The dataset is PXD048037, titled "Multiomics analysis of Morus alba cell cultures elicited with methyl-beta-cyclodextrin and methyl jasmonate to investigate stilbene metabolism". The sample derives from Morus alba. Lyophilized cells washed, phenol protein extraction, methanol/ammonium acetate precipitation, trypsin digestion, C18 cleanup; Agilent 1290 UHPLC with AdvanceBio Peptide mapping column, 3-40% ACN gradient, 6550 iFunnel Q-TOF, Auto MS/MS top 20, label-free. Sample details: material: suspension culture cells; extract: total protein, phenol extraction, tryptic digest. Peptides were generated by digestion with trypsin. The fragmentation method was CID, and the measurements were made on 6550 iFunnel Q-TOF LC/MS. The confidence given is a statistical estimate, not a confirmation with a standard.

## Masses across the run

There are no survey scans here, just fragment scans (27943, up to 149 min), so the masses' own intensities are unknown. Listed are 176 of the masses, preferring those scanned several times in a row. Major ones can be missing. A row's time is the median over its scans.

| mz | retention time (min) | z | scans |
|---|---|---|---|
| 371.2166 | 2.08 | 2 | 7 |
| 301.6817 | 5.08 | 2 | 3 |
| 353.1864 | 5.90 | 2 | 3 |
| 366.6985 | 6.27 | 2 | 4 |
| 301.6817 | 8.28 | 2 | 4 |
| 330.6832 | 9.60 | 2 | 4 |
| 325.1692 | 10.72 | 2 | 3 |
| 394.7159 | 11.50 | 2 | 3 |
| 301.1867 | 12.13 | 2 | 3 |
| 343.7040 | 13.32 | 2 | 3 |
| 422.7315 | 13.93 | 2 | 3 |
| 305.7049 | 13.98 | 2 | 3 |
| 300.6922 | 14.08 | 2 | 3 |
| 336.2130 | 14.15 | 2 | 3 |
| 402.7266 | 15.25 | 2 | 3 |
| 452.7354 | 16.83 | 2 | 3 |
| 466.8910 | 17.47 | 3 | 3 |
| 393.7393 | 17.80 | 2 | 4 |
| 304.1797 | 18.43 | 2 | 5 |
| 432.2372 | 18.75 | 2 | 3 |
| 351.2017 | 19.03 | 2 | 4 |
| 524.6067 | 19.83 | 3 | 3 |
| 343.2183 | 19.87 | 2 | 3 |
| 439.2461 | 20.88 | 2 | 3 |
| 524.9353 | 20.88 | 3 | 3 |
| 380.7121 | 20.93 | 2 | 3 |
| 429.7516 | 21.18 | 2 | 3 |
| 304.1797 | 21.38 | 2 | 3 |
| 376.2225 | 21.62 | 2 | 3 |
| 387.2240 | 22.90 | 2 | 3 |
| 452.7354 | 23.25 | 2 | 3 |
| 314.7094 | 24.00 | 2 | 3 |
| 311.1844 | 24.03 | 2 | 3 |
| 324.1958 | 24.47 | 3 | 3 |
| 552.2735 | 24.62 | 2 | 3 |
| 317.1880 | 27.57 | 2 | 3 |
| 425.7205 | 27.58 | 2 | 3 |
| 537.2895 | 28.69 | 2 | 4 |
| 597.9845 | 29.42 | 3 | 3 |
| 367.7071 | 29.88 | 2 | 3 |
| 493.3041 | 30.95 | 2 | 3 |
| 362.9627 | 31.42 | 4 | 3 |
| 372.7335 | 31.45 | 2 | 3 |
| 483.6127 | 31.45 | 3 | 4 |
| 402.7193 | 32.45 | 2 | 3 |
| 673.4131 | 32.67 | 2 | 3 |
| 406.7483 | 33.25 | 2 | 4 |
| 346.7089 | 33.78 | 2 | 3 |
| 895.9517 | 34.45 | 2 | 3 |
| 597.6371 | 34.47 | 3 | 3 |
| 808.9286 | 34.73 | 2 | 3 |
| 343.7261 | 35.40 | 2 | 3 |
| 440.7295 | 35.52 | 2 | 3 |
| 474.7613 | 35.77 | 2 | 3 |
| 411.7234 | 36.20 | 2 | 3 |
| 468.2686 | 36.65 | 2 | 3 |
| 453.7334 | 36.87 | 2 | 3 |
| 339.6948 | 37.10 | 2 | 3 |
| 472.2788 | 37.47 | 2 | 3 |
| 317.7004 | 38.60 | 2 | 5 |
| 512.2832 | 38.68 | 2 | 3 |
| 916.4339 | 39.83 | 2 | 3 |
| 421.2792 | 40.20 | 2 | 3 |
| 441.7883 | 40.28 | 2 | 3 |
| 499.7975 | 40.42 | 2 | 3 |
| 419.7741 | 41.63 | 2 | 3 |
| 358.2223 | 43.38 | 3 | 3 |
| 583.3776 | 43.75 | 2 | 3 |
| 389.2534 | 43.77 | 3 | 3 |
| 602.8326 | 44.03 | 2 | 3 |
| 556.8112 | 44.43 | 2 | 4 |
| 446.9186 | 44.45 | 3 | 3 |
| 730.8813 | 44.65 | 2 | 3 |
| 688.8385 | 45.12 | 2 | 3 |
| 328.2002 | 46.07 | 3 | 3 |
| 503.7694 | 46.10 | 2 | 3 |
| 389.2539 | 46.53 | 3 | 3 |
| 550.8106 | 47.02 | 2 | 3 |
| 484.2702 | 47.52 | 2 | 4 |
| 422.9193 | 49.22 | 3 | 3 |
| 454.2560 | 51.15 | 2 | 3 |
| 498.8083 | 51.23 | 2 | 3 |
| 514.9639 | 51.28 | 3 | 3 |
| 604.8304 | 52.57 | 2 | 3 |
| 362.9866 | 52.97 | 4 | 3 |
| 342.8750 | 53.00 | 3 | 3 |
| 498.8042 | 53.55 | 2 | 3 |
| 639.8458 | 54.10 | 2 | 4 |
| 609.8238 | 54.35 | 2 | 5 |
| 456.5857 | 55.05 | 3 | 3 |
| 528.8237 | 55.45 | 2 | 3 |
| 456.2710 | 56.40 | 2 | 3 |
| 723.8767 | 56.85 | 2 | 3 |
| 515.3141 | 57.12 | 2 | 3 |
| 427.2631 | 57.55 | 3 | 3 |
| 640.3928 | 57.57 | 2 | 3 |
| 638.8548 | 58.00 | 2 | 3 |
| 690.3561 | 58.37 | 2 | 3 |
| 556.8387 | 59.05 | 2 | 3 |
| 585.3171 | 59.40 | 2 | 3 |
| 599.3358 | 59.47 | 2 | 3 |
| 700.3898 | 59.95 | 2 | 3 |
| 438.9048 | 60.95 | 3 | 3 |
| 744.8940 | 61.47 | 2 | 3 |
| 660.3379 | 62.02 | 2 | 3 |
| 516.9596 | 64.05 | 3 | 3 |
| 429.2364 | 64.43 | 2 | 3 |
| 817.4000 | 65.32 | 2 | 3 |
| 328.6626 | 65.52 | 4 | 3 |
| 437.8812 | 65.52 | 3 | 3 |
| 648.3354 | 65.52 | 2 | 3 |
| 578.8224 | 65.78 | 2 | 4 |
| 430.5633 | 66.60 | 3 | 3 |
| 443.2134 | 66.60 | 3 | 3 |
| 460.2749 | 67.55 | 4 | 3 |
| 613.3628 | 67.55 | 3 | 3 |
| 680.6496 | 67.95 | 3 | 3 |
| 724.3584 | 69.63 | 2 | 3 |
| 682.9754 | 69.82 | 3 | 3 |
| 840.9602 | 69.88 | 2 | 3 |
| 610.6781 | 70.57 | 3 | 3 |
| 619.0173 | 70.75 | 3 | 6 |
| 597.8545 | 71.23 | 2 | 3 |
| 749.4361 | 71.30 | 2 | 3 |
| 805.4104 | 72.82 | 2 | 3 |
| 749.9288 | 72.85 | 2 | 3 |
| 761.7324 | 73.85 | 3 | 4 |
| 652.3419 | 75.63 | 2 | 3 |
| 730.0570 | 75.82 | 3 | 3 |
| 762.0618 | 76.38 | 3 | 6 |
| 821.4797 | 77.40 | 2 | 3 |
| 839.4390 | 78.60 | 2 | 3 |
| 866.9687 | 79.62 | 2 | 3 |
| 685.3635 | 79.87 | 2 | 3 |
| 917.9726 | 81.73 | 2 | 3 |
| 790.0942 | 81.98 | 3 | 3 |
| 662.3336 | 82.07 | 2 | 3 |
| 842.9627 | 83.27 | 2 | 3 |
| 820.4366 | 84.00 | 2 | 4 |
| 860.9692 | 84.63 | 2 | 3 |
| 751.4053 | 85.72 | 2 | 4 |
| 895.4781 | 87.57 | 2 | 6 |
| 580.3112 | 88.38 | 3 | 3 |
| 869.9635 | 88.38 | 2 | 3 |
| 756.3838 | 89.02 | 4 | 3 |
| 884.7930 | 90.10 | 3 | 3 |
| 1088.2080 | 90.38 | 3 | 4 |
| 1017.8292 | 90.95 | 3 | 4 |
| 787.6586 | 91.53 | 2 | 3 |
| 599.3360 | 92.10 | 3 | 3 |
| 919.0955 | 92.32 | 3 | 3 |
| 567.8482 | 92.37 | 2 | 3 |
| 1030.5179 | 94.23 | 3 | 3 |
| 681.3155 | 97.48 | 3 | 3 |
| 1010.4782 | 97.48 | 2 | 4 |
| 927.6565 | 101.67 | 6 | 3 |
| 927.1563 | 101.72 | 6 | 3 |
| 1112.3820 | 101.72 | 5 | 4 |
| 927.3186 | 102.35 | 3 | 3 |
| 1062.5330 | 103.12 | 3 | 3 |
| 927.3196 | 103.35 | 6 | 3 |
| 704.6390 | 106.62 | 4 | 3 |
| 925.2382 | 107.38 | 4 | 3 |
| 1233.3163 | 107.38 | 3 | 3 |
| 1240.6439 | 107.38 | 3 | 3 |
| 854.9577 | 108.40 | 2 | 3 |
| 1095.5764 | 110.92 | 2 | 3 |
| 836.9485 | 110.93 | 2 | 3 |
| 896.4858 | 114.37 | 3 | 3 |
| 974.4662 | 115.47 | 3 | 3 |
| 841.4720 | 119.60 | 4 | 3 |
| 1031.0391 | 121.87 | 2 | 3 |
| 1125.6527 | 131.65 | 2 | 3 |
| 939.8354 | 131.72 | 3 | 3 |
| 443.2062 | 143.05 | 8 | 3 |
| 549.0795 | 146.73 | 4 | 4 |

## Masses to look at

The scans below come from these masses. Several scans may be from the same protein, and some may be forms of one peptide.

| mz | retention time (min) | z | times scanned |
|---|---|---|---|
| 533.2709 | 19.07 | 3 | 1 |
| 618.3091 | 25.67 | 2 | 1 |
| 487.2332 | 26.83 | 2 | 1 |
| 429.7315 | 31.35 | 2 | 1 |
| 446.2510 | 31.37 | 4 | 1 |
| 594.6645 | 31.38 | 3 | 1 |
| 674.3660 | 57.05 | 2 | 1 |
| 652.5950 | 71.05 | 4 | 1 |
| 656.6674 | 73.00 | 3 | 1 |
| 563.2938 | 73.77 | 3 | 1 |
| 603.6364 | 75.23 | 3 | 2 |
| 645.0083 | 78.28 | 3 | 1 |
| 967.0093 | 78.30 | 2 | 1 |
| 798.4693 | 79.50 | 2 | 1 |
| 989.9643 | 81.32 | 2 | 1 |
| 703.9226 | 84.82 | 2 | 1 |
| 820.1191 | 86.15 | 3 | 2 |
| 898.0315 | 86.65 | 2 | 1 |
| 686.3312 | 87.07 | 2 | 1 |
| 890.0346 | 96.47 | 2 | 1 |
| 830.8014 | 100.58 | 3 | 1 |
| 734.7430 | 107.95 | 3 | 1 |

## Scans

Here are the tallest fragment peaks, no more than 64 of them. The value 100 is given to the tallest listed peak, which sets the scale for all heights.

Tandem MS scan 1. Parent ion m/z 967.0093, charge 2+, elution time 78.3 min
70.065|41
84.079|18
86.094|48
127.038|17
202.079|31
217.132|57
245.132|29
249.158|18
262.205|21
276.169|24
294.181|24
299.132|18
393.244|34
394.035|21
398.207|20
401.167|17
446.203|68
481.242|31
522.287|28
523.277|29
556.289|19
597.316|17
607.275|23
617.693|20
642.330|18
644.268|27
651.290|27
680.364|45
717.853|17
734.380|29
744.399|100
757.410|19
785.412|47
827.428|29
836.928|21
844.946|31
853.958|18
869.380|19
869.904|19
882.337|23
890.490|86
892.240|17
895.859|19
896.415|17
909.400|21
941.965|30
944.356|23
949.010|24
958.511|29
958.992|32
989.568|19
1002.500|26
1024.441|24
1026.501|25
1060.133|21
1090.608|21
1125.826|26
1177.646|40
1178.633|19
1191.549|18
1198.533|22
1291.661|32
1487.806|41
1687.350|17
Annotated peaks:
294.18 → y2 +FK
393.24 → y3 +V
522.29 → y4 +E
680.36 → y6 +AS
890.49 → y8 +PI
989.57 → y9 +V
1090.61 → y10 +T
1177.65 → y11 +S
1487.81 → y14 +PVN
744.40 → y14 2+
844.95 → y16 2+ +SN
245.13 → b2 +MI
446.20 → b4 +SN
642.33 → b6 +PV
276.17 → y2-H2O
1026.50 → b10-NH3
958.51 → precursor-NH3 2+
299.13 → internal-SNP
70.07 → P immonium
86.09 → L/I immonium
Rank 1: MISNPVNSTVPIASEVFK
Confidence in the match: 99%
From: Malate dehydrogenase (L484_018688, W9S9W9, Morus notabilis)

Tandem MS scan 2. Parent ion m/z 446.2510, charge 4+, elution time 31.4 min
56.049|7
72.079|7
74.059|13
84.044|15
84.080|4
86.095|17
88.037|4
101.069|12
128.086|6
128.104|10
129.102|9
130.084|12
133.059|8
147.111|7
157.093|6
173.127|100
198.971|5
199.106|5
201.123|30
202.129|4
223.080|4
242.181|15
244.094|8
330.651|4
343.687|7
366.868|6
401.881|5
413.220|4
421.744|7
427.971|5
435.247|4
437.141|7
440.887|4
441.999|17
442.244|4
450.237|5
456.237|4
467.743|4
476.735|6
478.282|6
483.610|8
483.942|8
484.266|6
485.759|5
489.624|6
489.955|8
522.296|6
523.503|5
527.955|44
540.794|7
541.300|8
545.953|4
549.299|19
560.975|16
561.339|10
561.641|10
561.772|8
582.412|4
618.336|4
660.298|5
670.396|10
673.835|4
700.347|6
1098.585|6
Annotated peaks:
147.11 → y1 +K
74.06 → y1 2+
421.74 → y8 2+
549.30 → y11 2+ +PGT
489.62 → y14 3+ +QLK
527.96 → y15 3+ +D
560.98 → y16 3+ +V
201.12 → b2 +TV
545.95 → b16 3+
129.10 → y1-H2O
130.08 → y1-NH3
413.22 → y8-NH3 2+
540.79 → y11-NH3 2+
173.13 → a2
442.00 → precursor-NH3 4+
244.09 → internal-DQ
72.08 → V immonium
84.04 → Q-NH3 immonium
84.08 → K-NH3 immonium
86.10 → L/I immonium
88.04 → D immonium
101.07 → Q immonium
489.96 → y14 3+ iso1
541.30 → y11-NH3 2+ iso1
Rank 1: TVDQLKPGTSGHTLTVK
Confidence in the match: 90%
From: Single-stranded DNA binding protein Ssb-like OB fold domain-containing protein (L484_001332, W9RPM9, Morus notabilis)

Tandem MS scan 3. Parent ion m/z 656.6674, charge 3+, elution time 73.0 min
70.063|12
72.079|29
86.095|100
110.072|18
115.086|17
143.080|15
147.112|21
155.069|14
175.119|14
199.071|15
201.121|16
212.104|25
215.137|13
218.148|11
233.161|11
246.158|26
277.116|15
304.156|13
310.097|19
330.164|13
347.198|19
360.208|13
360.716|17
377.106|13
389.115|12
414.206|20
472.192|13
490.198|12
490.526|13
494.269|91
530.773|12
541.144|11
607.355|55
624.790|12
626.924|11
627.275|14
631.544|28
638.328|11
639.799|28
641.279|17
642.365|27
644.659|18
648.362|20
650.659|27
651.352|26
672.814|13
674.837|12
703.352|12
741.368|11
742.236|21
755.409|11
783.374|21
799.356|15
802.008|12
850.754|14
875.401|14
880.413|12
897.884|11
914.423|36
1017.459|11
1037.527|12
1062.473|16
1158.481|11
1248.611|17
Annotated peaks:
175.12 → y1 +R
246.16 → y2 +A
347.20 → y3 +T
494.27 → y4 +F
607.36 → y5 +L
201.12 → b2 +IS
330.16 → b3 +E
490.20 → b4 +C[Carbamidomethyl]
1248.61 → y12-H2O
674.84 → y13-NH3 2+
472.19 → b4-H2O
741.37 → b7-H2O
650.66 → precursor-H2O 3+
72.08 → V immonium
86.10 → L/I immonium
Rank 1: ISEC[Carbamidomethyl]LVGDDTGTILFTAR
Confidence in the match: 90%
From: Single-stranded DNA binding protein Ssb-like OB fold domain-containing protein (L484_001332, W9RPM9, Morus notabilis)

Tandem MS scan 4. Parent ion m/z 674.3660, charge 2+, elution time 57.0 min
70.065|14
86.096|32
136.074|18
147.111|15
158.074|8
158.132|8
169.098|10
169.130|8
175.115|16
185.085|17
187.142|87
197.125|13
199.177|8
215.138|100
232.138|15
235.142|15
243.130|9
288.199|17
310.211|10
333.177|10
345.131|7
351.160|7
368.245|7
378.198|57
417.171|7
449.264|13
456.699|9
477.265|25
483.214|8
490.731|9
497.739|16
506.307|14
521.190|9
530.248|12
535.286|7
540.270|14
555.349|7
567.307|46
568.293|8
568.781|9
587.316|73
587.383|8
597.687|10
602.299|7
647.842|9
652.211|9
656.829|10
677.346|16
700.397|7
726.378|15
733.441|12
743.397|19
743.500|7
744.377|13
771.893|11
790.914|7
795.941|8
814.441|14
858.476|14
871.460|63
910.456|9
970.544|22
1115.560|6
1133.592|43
Annotated peaks:
288.20 → y2 +IR
587.32 → y5 +PSD
700.40 → y6 +L
814.44 → y7 +N
871.46 → y8 +G
970.54 → y9 +V
1133.59 → y10 +Y
567.31 → y10 2+
215.14 → b2 +TI
378.20 → b3 +Y
477.27 → b4 +V
858.48 → b8
197.13 → b2-H2O
743.40 → b7-H2O
187.14 → a2
70.07 → P immonium
86.10 → L/I immonium
136.07 → Y immonium
Rank 1: TIYVGNLPSDIR
Confidence in the match: 99%
From: Serine/arginine-rich splicing factor 1 (L484_003257, W9RYT8, Morus notabilis)

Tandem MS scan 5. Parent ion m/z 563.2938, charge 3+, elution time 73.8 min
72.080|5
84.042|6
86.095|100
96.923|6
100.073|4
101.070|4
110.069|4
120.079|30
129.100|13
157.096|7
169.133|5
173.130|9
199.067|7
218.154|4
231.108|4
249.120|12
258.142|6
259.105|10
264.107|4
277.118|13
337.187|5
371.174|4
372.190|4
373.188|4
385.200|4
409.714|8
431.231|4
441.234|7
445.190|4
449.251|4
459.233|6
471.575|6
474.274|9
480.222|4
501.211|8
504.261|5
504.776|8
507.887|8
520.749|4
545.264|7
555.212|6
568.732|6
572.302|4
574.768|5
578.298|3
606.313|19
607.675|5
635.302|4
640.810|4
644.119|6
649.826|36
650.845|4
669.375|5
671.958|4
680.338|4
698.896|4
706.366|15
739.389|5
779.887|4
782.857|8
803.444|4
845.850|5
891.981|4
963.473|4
Annotated peaks:
474.27 → y4
504.26 → y9 2+
606.31 → y11 2+ +GF
649.83 → y12 2+ +S
706.37 → y13 2+ +L
277.12 → b2 +EF
640.81 → y12-H2O 2+
259.11 → b2-H2O
372.19 → b3-H2O
249.12 → a2
129.10 → internal-VG-CO
157.10 → internal-VG
258.14 → internal-LSG
72.08 → V immonium
86.10 → L/I immonium
120.08 → F immonium
Rank 1: EFLSGFFDTAVGNKR
Confidence in the match: 90%
From: Probable bifunctional methylthioribulose-1-phosphate dehydratase/enolase-phosphatase E1 (L484_011320, W9R946, Morus notabilis)

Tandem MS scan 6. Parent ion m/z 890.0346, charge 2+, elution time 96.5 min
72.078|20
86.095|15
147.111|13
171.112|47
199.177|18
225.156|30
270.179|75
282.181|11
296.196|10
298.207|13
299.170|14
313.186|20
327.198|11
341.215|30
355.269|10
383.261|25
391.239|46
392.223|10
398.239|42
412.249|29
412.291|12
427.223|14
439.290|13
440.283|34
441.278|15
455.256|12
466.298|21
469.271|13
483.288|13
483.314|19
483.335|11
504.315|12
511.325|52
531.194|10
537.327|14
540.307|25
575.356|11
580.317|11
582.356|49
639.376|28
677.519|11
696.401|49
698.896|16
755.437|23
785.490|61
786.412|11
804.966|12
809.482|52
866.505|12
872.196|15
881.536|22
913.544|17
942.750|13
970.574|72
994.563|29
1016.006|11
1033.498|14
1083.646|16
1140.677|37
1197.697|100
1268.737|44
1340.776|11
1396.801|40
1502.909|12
Annotated peaks:
147.11 → y1 +K
391.24 → y3 +LM
504.32 → y4 +L
575.36 → y5 +A
785.49 → y7 +PL
913.54 → y8 +Q
970.57 → y9 +G
1083.65 → y10 +I
1140.68 → y11 +G
1197.70 → y12 +G
1268.74 → y13 +A
1396.80 → y15 +GA
698.90 → y15 2+
755.44 → y16 2+ +L
804.97 → y17 2+ +V
171.11 → b2 +VA
270.18 → b3 +V
383.26 → b4 +L
440.28 → b5 +G
511.33 → b6 +A
582.36 → b7 +A
639.38 → b8 +G
696.40 → b9 +G
809.48 → b10 +I
866.51 → b11 +G
994.56 → b12 +Q
355.27 → a4
412.29 → a5
282.18 → internal-PLA
299.17 → internal-IGQ
313.19 → internal-LGAA
341.22 → internal-AVLG
72.08 → V immonium
86.10 → L/I immonium
Rank 1: VAVLGAAGGIGQPLALLMK
Confidence in the match: 99%
From: Malate dehydrogenase (L484_018688, W9S9W9, Morus notabilis)

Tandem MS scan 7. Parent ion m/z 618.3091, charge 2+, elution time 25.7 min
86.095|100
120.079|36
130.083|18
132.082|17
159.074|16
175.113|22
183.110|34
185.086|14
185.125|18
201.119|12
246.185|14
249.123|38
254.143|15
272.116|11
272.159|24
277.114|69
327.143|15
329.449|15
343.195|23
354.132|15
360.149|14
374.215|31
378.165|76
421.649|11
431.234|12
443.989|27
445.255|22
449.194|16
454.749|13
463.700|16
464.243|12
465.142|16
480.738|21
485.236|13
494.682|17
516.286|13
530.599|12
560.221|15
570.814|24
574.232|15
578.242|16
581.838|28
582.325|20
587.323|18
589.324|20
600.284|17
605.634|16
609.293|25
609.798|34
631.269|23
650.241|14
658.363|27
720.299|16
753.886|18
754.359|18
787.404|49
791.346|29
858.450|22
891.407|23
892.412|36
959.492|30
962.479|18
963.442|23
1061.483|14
Annotated peaks:
374.22 → y3 +AQR
445.26 → y4 +A
516.29 → y5 +A
587.32 → y6 +A
658.36 → y7 +A
787.40 → y8 +E
858.45 → y9 +A
959.49 → y10 +T
277.11 → b2 +FE
378.17 → b3 +T
578.24 → b5 +AE
791.35 → b8 +AAA
1061.48 → b11 +AAQ
360.15 → b3-H2O
631.27 → b6-H2O
249.12 → a2
609.29 → precursor-H2O 2+
609.80 → precursor-NH3 2+
120.08 → F immonium
Rank 1: FETAEAAAAAQR
Confidence in the match: 90%
From: RNA-binding protein 39 (L484_016527, W9QGD1, Morus notabilis)

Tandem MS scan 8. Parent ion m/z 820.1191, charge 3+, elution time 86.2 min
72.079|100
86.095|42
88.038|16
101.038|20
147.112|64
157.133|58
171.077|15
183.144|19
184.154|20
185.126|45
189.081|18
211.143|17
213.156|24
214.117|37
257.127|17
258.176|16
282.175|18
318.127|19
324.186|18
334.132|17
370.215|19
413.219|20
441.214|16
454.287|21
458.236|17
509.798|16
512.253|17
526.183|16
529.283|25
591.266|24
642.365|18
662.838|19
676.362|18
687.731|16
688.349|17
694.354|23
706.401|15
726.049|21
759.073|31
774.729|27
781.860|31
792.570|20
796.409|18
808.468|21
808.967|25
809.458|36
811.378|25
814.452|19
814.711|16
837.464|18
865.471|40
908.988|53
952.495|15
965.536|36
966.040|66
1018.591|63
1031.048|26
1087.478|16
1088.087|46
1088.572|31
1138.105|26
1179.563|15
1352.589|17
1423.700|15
Annotated peaks:
147.11 → y1 +K
808.47 → y7
1018.59 → y9 +PI
509.80 → y9 2+
865.47 → y16 2+
908.99 → y17 2+ +S
965.54 → y18 2+ +I
1031.05 → y19 2+ +M
1088.09 → y20 2+ +N
185.13 → b2 +AL
529.28 → b5 +VNM
642.37 → b6 +I
512.25 → b5-NH3
1423.70 → b14-NH3
157.13 → a2
814.45 → precursor-NH3 3+
211.14 → internal-PI
214.12 → internal-VN
72.08 → V immonium
86.10 → L/I immonium
966.04 → y18 2+ iso1
Rank 1: ALVNMISNPVNSTVPIASEVFKK
Confidence in the match: 90%
From: Malate dehydrogenase (L484_018688, W9S9W9, Morus notabilis)

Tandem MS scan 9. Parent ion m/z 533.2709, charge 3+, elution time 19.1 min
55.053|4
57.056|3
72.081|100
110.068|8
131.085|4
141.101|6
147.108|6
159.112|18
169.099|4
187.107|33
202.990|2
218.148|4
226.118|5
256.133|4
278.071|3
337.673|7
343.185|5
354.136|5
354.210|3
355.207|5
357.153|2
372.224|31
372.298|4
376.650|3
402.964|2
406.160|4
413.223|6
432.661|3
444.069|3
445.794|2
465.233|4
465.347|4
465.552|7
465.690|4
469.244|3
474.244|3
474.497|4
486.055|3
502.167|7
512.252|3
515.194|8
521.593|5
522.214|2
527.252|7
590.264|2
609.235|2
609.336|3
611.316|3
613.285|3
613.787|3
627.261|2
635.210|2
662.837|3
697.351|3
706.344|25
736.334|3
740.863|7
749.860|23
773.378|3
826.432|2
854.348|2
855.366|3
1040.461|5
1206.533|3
Annotated peaks:
218.15 → y2 +AK
372.22 → y4 +PG
773.38 → y8
706.34 → y14 2+
749.86 → y15 2+ +S
187.11 → b2 +VS
613.79 → b12 2+
469.24 → y5-H2O
169.10 → b2-H2O
159.11 → a2
226.12 → internal-PGA
72.08 → V immonium
Rank 1: VSSVTDHVGTQDPGAK
Confidence in the match: 90%
From: RNA-binding protein 39 (L484_016527, W9QGD1, Morus notabilis)

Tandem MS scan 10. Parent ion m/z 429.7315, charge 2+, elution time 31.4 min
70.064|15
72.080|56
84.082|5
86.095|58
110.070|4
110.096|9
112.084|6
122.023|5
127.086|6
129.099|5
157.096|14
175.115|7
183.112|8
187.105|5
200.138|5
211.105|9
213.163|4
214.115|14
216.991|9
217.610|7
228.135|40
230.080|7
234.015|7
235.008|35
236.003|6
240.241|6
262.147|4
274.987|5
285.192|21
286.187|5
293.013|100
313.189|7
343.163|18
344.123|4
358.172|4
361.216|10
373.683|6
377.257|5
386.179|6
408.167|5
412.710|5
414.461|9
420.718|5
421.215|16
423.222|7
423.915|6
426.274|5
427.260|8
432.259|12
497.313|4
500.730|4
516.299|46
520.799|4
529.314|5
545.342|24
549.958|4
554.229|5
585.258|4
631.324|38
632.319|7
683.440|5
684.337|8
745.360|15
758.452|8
Annotated peaks:
516.30 → y4
631.32 → y5 +D
745.36 → y6 +N
228.14 → b2 +LN
343.16 → b3 +D
684.34 → b6 +PMI
211.11 → b2-NH3
554.23 → b5-NH3
200.14 → a2
421.22 → precursor-NH3 2+
70.06 → P immonium
86.10 → L/I immonium
Rank 1: LNDPMIR
Confidence in the match: 95%
From: NADH dehydrogenase [ubiquinone] iron-sulfur protein 1 (L484_004948, W9RU22, Morus notabilis)

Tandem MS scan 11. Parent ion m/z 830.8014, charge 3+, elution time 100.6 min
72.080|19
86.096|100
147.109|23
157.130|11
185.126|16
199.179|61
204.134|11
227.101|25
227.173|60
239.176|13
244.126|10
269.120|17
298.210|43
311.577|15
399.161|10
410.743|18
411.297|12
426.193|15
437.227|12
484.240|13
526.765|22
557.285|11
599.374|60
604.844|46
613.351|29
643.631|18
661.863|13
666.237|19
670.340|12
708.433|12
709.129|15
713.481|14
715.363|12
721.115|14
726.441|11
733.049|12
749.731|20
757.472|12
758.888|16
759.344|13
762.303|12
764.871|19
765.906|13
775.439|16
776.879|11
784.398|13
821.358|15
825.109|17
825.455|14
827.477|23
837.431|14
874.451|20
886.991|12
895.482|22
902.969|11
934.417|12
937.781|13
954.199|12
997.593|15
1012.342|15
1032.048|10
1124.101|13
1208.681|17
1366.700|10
Annotated peaks:
599.37 → y5
827.48 → y7 +DI
997.59 → y9 +GI
1208.68 → y11 +PN
604.84 → y11 2+
661.86 → y12 2+ +N
775.44 → y14 2+ +IN
227.17 → b2 +II
298.21 → b3 +A
411.30 → b4 +I
613.35 → b6 +SD
726.44 → b7 +I
874.45 → y17-NH3 2+
1032.05 → y20-NH3 2+
1124.10 → y22-NH3 2+
708.43 → b7-H2O
199.18 → a2
825.11 → precursor-NH3 3+
185.13 → internal-IA
227.10 → internal-PE
86.10 → L/I immonium
Rank 1: IIAISDISGAINNPNGIDIPELLK
Confidence in the match: 90%
From: Glutamate dehydrogenase (L484_017087, W9S9M7, Morus notabilis)

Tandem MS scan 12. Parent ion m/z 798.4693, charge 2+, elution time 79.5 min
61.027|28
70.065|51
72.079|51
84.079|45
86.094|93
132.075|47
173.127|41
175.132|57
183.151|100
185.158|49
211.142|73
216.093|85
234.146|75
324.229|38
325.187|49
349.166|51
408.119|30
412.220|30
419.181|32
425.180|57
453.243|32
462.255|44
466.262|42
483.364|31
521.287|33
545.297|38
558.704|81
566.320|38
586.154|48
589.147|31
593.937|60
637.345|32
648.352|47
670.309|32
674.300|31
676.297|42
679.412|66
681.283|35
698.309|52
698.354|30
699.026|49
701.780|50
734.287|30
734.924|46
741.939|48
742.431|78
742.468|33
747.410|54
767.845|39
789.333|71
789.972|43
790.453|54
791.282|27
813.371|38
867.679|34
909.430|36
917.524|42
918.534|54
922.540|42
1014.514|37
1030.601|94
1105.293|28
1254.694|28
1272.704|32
Annotated peaks:
234.15 → y2 +SK
349.17 → y3 +D
462.26 → y4 +I
648.35 → y6 +SV
747.41 → y7 +V
917.52 → y9 +AV
1030.60 → y10 +I
1272.70 → y12 +NQ
741.94 → y14 2+ +PL
211.14 → b2 +LP
324.23 → b3 +L
566.32 → b5 +NQ
679.41 → b6 +I
1254.69 → y12-H2O
183.15 → a2
789.97 → precursor-NH3 2+
325.19 → internal-PLN
453.24 → internal-PLNQ
70.07 → P immonium
72.08 → V immonium
84.08 → K-NH3 immonium
86.09 → L/I immonium
Rank 1: LPLNQIAVVSVIDSK
Confidence in the match: 99%
From: Ribosome-recycling factor, chloroplastic (L484_017878, W9SAR3, Morus notabilis)

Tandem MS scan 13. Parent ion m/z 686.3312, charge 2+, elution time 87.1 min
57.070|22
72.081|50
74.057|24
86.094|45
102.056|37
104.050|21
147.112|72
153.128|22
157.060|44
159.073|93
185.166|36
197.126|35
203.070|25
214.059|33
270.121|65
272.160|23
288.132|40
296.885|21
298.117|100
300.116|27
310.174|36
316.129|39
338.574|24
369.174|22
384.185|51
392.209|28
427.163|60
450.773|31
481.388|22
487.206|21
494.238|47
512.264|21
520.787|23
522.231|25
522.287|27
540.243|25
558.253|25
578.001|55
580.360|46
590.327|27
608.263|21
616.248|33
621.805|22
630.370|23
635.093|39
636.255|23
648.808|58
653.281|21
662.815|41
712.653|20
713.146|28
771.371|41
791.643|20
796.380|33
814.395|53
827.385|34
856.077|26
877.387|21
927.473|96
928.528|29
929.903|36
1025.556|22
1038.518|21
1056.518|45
Annotated peaks:
147.11 → y1 +K
310.17 → y2 +Y
814.40 → y6
927.47 → y7 +I
1056.52 → y8 +E
621.81 → y9 2+ +W
316.13 → b2 +EW
558.25 → b4 +EI
796.38 → y6-H2O
1038.52 → y8-H2O
298.12 → b2-H2O
427.16 → b3-H2O
540.24 → b4-H2O
102.06 → a1
288.13 → a2
86.09 → L/I immonium
Rank 1: EWEIEDLFYK
Confidence in the match: 99%
From: Serine/arginine-rich splicing factor 1 (L484_003257, W9RYT8, Morus notabilis)

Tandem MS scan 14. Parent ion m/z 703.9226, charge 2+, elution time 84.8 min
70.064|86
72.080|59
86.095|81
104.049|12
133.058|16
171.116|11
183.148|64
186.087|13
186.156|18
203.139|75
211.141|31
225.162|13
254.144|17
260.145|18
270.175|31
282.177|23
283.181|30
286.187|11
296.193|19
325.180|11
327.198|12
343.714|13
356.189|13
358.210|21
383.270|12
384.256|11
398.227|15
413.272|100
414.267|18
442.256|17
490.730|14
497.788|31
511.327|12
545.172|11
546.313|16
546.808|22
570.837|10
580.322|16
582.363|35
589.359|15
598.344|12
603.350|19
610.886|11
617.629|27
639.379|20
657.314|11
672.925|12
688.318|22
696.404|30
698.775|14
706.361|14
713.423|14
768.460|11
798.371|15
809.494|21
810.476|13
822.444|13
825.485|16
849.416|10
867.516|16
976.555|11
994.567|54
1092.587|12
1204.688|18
Relative to scan 6, this peptide measures about 372.22 Da lighter. Shared peaks include scan 6's b2, b4, b6, b7, b8, b9, b10 and b12. Shifted by that mass: that scan's y7 to 413.27 (y4 here), y11 to 768.46 (y8 here), y12 to 825.49 (y9 here).
Annotated peaks:
203.14 → y2 +AL
413.27 → y4 +PL
768.46 → y8
825.49 → y9 +G
171.12 → b2 +VA
383.27 → b4 +VL
511.33 → b6 +GA
582.36 → b7 +A
639.38 → b8 +G
696.40 → b9 +G
809.49 → b10 +I
994.57 → b12 +GQ
1204.69 → b14 +PL
976.56 → b12-H2O
186.09 → internal-GQ
70.06 → P immonium
72.08 → V immonium
86.10 → L/I immonium
Rank 1: VAVLGAAGGIGQPLAL
Confidence in the match: 99%
From: Malate dehydrogenase (L484_018688, W9S9W9, Morus notabilis)

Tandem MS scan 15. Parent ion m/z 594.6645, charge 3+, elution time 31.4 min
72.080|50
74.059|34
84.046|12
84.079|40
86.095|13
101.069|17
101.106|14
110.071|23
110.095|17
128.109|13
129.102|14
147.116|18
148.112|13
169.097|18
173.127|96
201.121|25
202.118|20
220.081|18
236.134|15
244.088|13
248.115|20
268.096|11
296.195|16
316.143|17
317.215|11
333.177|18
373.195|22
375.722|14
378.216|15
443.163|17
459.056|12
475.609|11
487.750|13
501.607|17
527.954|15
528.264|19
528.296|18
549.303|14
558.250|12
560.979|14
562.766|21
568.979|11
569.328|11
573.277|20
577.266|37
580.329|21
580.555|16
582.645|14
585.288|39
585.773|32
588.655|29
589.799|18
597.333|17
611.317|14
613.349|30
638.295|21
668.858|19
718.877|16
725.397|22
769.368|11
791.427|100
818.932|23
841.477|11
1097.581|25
The same neutral mass as scan 2, in a different charge state and at about the same time. Shared peaks include scan 2's b2, y1 2+, y11 2+, y15 3+ and y16 3+.
Annotated peaks:
74.06 → y1 2+ +K
378.22 → y7 2+
1097.58 → y11
549.30 → y11 2+
613.35 → y12 2+ +K
791.43 → y15 2+ +DQL
527.95 → y15 3+
560.98 → y16 3+ +V
201.12 → b2 +TV
316.14 → b3 +D
611.32 → b12 2+
129.10 → y1-H2O
725.40 → y14-NH3 2+
173.13 → a2
588.66 → precursor-H2O 3+
72.08 → V immonium
84.08 → K-NH3 immonium
86.10 → L/I immonium
101.07 → Q immonium
101.11 → K immonium
110.07 → H immonium
Rank 1: TVDQLKPGTSGHTLTVK
Confidence in the match: 90%
From: Single-stranded DNA binding protein Ssb-like OB fold domain-containing protein (L484_001332, W9RPM9, Morus notabilis)

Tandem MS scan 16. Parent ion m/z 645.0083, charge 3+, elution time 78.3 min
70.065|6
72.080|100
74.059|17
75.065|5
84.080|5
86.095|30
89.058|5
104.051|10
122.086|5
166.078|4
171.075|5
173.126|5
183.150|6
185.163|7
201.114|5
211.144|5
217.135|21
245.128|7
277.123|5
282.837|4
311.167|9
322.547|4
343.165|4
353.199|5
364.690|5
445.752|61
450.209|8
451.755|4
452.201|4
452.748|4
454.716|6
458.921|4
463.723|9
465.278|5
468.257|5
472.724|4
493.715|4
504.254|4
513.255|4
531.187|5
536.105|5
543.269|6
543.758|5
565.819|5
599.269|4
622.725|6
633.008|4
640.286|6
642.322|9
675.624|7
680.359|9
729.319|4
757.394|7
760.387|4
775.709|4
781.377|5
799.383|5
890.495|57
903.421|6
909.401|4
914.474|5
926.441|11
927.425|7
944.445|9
Annotated peaks:
74.06 → y1 2+ +K
680.36 → y6
890.50 → y8 +PI
445.75 → y8 2+
245.13 → b2 +MI
543.27 → b5 +SNP
642.32 → b6 +V
944.45 → b9 +NST
926.44 → b9-H2O
927.43 → b9-NH3
217.14 → a2
183.15 → internal-PI-CO
211.14 → internal-PI
70.07 → P immonium
72.08 → V immonium
84.08 → K-NH3 immonium
86.10 → L/I immonium
104.05 → M immonium
Rank 1: MISNPVNSTVPIASEVFK
Confidence in the match: 50%
Competing matches: something else (prob. 50%)
From: Malate dehydrogenase (L484_018688, W9S9W9, Morus notabilis), if the peptide is right

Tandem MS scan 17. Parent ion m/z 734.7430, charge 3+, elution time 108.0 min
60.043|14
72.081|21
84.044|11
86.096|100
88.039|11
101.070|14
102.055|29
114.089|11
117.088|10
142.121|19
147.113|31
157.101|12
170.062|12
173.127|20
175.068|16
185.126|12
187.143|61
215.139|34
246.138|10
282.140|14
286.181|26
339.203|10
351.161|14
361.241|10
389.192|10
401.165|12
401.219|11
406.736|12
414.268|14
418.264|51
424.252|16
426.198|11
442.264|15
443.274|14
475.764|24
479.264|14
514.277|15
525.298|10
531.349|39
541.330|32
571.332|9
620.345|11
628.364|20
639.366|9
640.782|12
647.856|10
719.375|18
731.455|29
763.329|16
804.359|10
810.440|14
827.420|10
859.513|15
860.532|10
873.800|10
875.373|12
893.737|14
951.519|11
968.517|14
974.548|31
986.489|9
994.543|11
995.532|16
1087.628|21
Annotated peaks:
147.11 → y1 +K
361.24 → y3 +TL
418.26 → y4 +G
531.35 → y5 +I
731.46 → y7 +SL
859.51 → y8 +Q
974.55 → y9 +D
1087.63 → y10 +I
994.54 → y20 2+
215.14 → b2 +TL
286.18 → b3 +A
442.26 → b5 +GV
541.33 → b6 +V
628.36 → b7 +S
479.26 → y9-NH3 2+
424.25 → b5-H2O
187.14 → a2
414.27 → a5
185.13 → internal-LA
60.04 → S immonium
72.08 → V immonium
84.04 → E-H2O immonium
86.10 → L/I immonium
88.04 → D immonium
101.07 → Q immonium
102.06 → E immonium
Rank 1: TLAGVVSLASSEIDQSLIGTLK
Confidence in the match: 99%
From: Dolichyl-diphosphooligosaccharide--protein glycosyltransferase subunit 2 (L484_005645, W9RFI4, Morus notabilis)

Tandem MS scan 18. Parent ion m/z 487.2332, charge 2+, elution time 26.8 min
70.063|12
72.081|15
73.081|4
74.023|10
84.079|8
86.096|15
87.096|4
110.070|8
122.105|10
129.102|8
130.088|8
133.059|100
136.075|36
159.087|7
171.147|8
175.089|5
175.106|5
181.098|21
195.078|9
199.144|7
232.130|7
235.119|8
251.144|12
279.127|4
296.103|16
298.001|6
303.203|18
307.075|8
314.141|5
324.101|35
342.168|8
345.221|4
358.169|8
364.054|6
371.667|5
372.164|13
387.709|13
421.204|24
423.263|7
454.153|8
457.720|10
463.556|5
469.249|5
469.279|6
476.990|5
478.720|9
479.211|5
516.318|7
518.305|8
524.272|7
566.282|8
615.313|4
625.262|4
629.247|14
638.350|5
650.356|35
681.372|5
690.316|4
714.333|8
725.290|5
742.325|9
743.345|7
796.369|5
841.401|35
Annotated peaks:
133.06 → y1 +N
232.13 → y2 +V
650.36 → y6
324.10 → b2 +YC[Carbamidomethyl]
629.25 → b5 +PHA
742.33 → b6 +L
371.67 → b6 2+
841.40 → b7 +V
421.20 → b7 2+
296.10 → a2
714.33 → a6
478.72 → precursor-NH3 2+
235.12 → internal-PH
518.31 → internal-PHALV
70.06 → P immonium
72.08 → V immonium
86.10 → L/I immonium
110.07 → H immonium
136.08 → Y immonium
Rank 1: YC[Carbamidomethyl]PHALVN
Confidence in the match: 80%
Competing matches: something else (prob. 20%)
From: Malate dehydrogenase (L484_018688, W9S9W9, Morus notabilis), if the peptide is right

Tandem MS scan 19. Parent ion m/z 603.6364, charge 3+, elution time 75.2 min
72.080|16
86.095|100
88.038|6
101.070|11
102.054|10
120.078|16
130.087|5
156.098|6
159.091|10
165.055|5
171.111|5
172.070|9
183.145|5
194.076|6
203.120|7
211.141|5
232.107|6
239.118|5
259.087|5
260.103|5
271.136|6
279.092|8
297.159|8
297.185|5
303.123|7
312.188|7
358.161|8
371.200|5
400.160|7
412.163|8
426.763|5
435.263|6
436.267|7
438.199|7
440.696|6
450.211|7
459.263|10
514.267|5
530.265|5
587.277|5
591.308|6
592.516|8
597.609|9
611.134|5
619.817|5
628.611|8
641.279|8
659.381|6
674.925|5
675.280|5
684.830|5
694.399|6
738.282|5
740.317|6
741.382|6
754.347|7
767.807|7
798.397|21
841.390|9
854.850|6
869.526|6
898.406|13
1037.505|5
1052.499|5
Annotated peaks:
641.28 → y5
754.35 → y6 +L
841.39 → y7 +S
898.41 → y8 +G
591.31 → y11 2+ +LGL
172.07 → b2 +NG
271.14 → b3 +V
741.38 → b7
798.40 → b8 +G
130.09 → y1-NH3
358.16 → internal-VEE
72.08 → V immonium
86.10 → L/I immonium
88.04 → D immonium
102.05 → E immonium
Rank 1: NGVEEVLGLGSLSDYEK
Confidence in the match: 99%
From: Malate dehydrogenase (L484_018688, W9S9W9, Morus notabilis)

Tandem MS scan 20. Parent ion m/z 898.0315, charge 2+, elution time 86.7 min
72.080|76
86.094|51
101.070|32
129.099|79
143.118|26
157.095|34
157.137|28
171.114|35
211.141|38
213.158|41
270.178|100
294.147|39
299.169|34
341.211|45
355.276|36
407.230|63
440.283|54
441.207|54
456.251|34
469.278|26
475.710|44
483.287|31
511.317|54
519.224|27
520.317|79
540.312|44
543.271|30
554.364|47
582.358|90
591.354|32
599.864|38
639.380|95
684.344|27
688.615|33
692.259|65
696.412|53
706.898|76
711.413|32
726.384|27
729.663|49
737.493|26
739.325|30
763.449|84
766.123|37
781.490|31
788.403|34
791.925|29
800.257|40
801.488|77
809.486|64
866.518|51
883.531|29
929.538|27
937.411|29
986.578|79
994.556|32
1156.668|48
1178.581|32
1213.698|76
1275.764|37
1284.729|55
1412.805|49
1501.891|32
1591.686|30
Against scan 6, this peptide measures about 15.99 Da heavier. Shared peaks include that scan's b5, b6, b7, b8, b9, b10, b11 and b12. Shifted by that mass: that scan's y3 to 407.23, y4 to 520.32, y5 to 591.35, y7 to 801.49, y8 to 929.54.
Annotated peaks:
294.15 → y2 +M[Oxidation]K
407.23 → y3 +L
520.32 → y4 +L
591.35 → y5 +A
801.49 → y7 +PL
929.54 → y8 +Q
986.58 → y9 +G
1156.67 → y11 +GI
1213.70 → y12 +G
1284.73 → y13 +A
1412.81 → y15 +GA
706.90 → y15 2+
763.45 → y16 2+ +L
171.11 → b2 +VA
270.18 → b3 +V
440.28 → b5 +LG
511.32 → b6 +A
582.36 → b7 +A
639.38 → b8 +G
696.41 → b9 +G
809.49 → b10 +I
866.52 → b11 +G
994.56 → b12 +Q
1275.76 → b15 +PLA
1501.89 → b17 +LL
737.49 → y7-CH4SO
143.12 → a2
554.36 → a7
781.49 → a10
213.16 → internal-VL
299.17 → internal-IGQ
72.08 → V immonium
86.09 → L/I immonium
101.07 → Q immonium
Rank 1: VAVLGAAGGIGQPLALLM[Oxidation]K
Confidence in the match: 99%
From: Malate dehydrogenase (L484_018688, W9S9W9, Morus notabilis)

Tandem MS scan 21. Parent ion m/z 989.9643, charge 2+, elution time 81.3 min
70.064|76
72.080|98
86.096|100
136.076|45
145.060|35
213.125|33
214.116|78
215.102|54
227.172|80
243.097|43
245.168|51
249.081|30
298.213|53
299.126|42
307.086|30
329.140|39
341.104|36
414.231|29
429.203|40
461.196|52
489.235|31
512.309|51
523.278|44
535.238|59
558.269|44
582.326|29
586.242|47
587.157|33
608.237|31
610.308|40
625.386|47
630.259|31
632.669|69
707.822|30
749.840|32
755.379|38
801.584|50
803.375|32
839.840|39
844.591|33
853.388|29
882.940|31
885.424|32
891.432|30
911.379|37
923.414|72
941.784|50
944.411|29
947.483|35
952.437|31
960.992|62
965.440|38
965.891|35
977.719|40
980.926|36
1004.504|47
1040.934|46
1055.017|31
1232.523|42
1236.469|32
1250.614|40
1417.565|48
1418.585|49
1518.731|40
Annotated peaks:
461.20 → y4
586.24 → b5
885.42 → b8 +SLV
1518.73 → b13
329.14 → y3-H2O
341.10 → b3-H2O
72.08 → V immonium
86.10 → L/I immonium
136.08 → Y immonium
Rank 1: EDNNLSLVEYELVNVDN
Confidence in the match: 90%
From: Single-stranded DNA binding protein Ssb-like OB fold domain-containing protein (L484_001332, W9RPM9, Morus notabilis)

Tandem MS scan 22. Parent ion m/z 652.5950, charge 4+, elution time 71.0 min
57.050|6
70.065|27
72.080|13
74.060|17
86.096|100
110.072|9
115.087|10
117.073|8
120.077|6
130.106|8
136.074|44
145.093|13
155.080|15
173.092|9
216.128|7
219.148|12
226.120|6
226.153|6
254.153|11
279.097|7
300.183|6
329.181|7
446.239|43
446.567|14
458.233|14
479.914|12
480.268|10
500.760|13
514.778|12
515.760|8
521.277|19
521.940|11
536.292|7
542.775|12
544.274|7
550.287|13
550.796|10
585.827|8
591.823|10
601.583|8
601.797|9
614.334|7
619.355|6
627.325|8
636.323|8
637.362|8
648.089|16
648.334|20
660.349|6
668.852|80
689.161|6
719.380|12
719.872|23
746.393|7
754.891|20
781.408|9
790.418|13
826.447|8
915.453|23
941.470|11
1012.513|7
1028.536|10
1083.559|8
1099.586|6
Annotated peaks:
826.45 → y7
941.47 → y8 +D
1012.51 → y9 +A
1083.56 → y10 +A
591.82 → y11 2+ +V
668.85 → y13 2+ +PG
446.24 → y13 3+
719.38 → y14 2+ +T
479.91 → y14 3+
754.89 → y15 2+ +A
790.42 → y16 2+ +A
637.36 → b6
915.45 → b8 +YD
458.23 → b8 2+
1028.54 → b9 +I
514.78 → b9 2+
1099.59 → b10 +A
550.29 → b10 2+
636.32 → b12 2+ +AT
660.35 → y13-NH3 2+
746.39 → y15-NH3 2+
781.41 → y16-H2O 2+
619.36 → b6-H2O
627.33 → b12-H2O 2+
648.09 → precursor-H2O 4+
648.33 → precursor-NH3 4+
155.08 → internal-PG
173.09 → internal-AT
279.10 → internal-YD
329.18 → internal-INT
70.07 → P immonium
72.08 → V immonium
74.06 → T immonium
86.10 → L/I immonium
110.07 → H immonium
136.07 → Y immonium
Rank 1: VSHLSLYDIAATPGVAADVSHINTR
Confidence in the match: 90%
From: Malate dehydrogenase (L484_018688, W9S9W9, Morus notabilis)

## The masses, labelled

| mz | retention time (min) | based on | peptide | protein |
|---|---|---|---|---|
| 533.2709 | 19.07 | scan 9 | VSSVTDHVGTQDPGAK | RNA-binding protein 39 (W9QGD1) |
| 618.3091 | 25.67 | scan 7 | FETAEAAAAAQR | RNA-binding protein 39 (W9QGD1) |
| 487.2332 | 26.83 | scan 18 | YC[Carbamidomethyl]PHALVN (uncertain) | Malate dehydrogenase (W9S9W9), if the peptide is right |
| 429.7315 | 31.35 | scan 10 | LNDPMIR | NADH dehydrogenase [ubiquinone] iron-sulfur protein 1 (W9RU22) |
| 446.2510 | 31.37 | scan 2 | TVDQLKPGTSGHTLTVK | Single-stranded DNA binding protein Ssb-like OB fold domain-containing protein (W9RPM9) |
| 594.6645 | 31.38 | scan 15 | TVDQLKPGTSGHTLTVK | Single-stranded DNA binding protein Ssb-like OB fold domain-containing protein (W9RPM9) |
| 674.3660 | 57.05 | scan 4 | TIYVGNLPSDIR | Serine/arginine-rich splicing factor 1 (W9RYT8) |
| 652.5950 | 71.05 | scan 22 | VSHLSLYDIAATPGVAADVSHINTR | Malate dehydrogenase (W9S9W9) |
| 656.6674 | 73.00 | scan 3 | ISEC[Carbamidomethyl]LVGDDTGTILFTAR | Single-stranded DNA binding protein Ssb-like OB fold domain-containing protein (W9RPM9) |
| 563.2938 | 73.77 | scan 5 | EFLSGFFDTAVGNKR | Probable bifunctional methylthioribulose-1-phosphate dehydratase/enolase-phosphatase E1 (W9R946) |
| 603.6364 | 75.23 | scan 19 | NGVEEVLGLGSLSDYEK | Malate dehydrogenase (W9S9W9) |
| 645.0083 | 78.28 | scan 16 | MISNPVNSTVPIASEVFK (only a guess) | Malate dehydrogenase (W9S9W9), if the peptide is right |
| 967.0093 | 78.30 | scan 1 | MISNPVNSTVPIASEVFK | Malate dehydrogenase (W9S9W9) |
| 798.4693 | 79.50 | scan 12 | LPLNQIAVVSVIDSK | Ribosome-recycling factor, chloroplastic (W9SAR3) |
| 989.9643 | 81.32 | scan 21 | EDNNLSLVEYELVNVDN | Single-stranded DNA binding protein Ssb-like OB fold domain-containing protein (W9RPM9) |
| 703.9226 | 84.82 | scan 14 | VAVLGAAGGIGQPLAL | Malate dehydrogenase (W9S9W9) |
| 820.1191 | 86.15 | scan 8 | ALVNMISNPVNSTVPIASEVFKK | Malate dehydrogenase (W9S9W9) |
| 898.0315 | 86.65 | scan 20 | VAVLGAAGGIGQPLALLM[Oxidation]K | Malate dehydrogenase (W9S9W9) |
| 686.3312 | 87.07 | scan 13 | EWEIEDLFYK | Serine/arginine-rich splicing factor 1 (W9RYT8) |
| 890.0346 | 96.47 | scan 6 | VAVLGAAGGIGQPLALLMK | Malate dehydrogenase (W9S9W9) |
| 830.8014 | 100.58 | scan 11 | IIAISDISGAINNPNGIDIPELLK | Glutamate dehydrogenase (W9S9M7) |
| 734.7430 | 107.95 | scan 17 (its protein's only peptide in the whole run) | TLAGVVSLASSEIDQSLIGTLK | Dolichyl-diphosphooligosaccharide--protein glycosyltransferase subunit 2 (W9RFI4) (rests on one peptide) |

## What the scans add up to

- Scans 1, 6, 8, 14, 19, 20 and 22: 6 peptides of Malate dehydrogenase (L484_018688, W9S9W9, Morus notabilis). These scans cover residues 39-57, 62-86, 147-169 and 309-325 of its 349 residues. Scans 16 and 18 may belong here too.
- Scans 2, 3, 15 and 21: 3 peptides of Single-stranded DNA binding protein Ssb-like OB fold domain-containing protein (L484_001332, W9RPM9, Morus notabilis). These scans cover residues 22-38, 69-86 and 135-151 of its 151 residues.
- Scans 4 and 13: 2 peptides of Serine/arginine-rich splicing factor 1 (L484_003257, W9RYT8, Morus notabilis). These scans cover residues 8-29 of its 188 residues.
- Scans 7 and 9: 2 peptides of RNA-binding protein 39 (L484_016527, W9QGD1, Morus notabilis). These scans cover residues 386-401 and 536-547 of its 773 residues.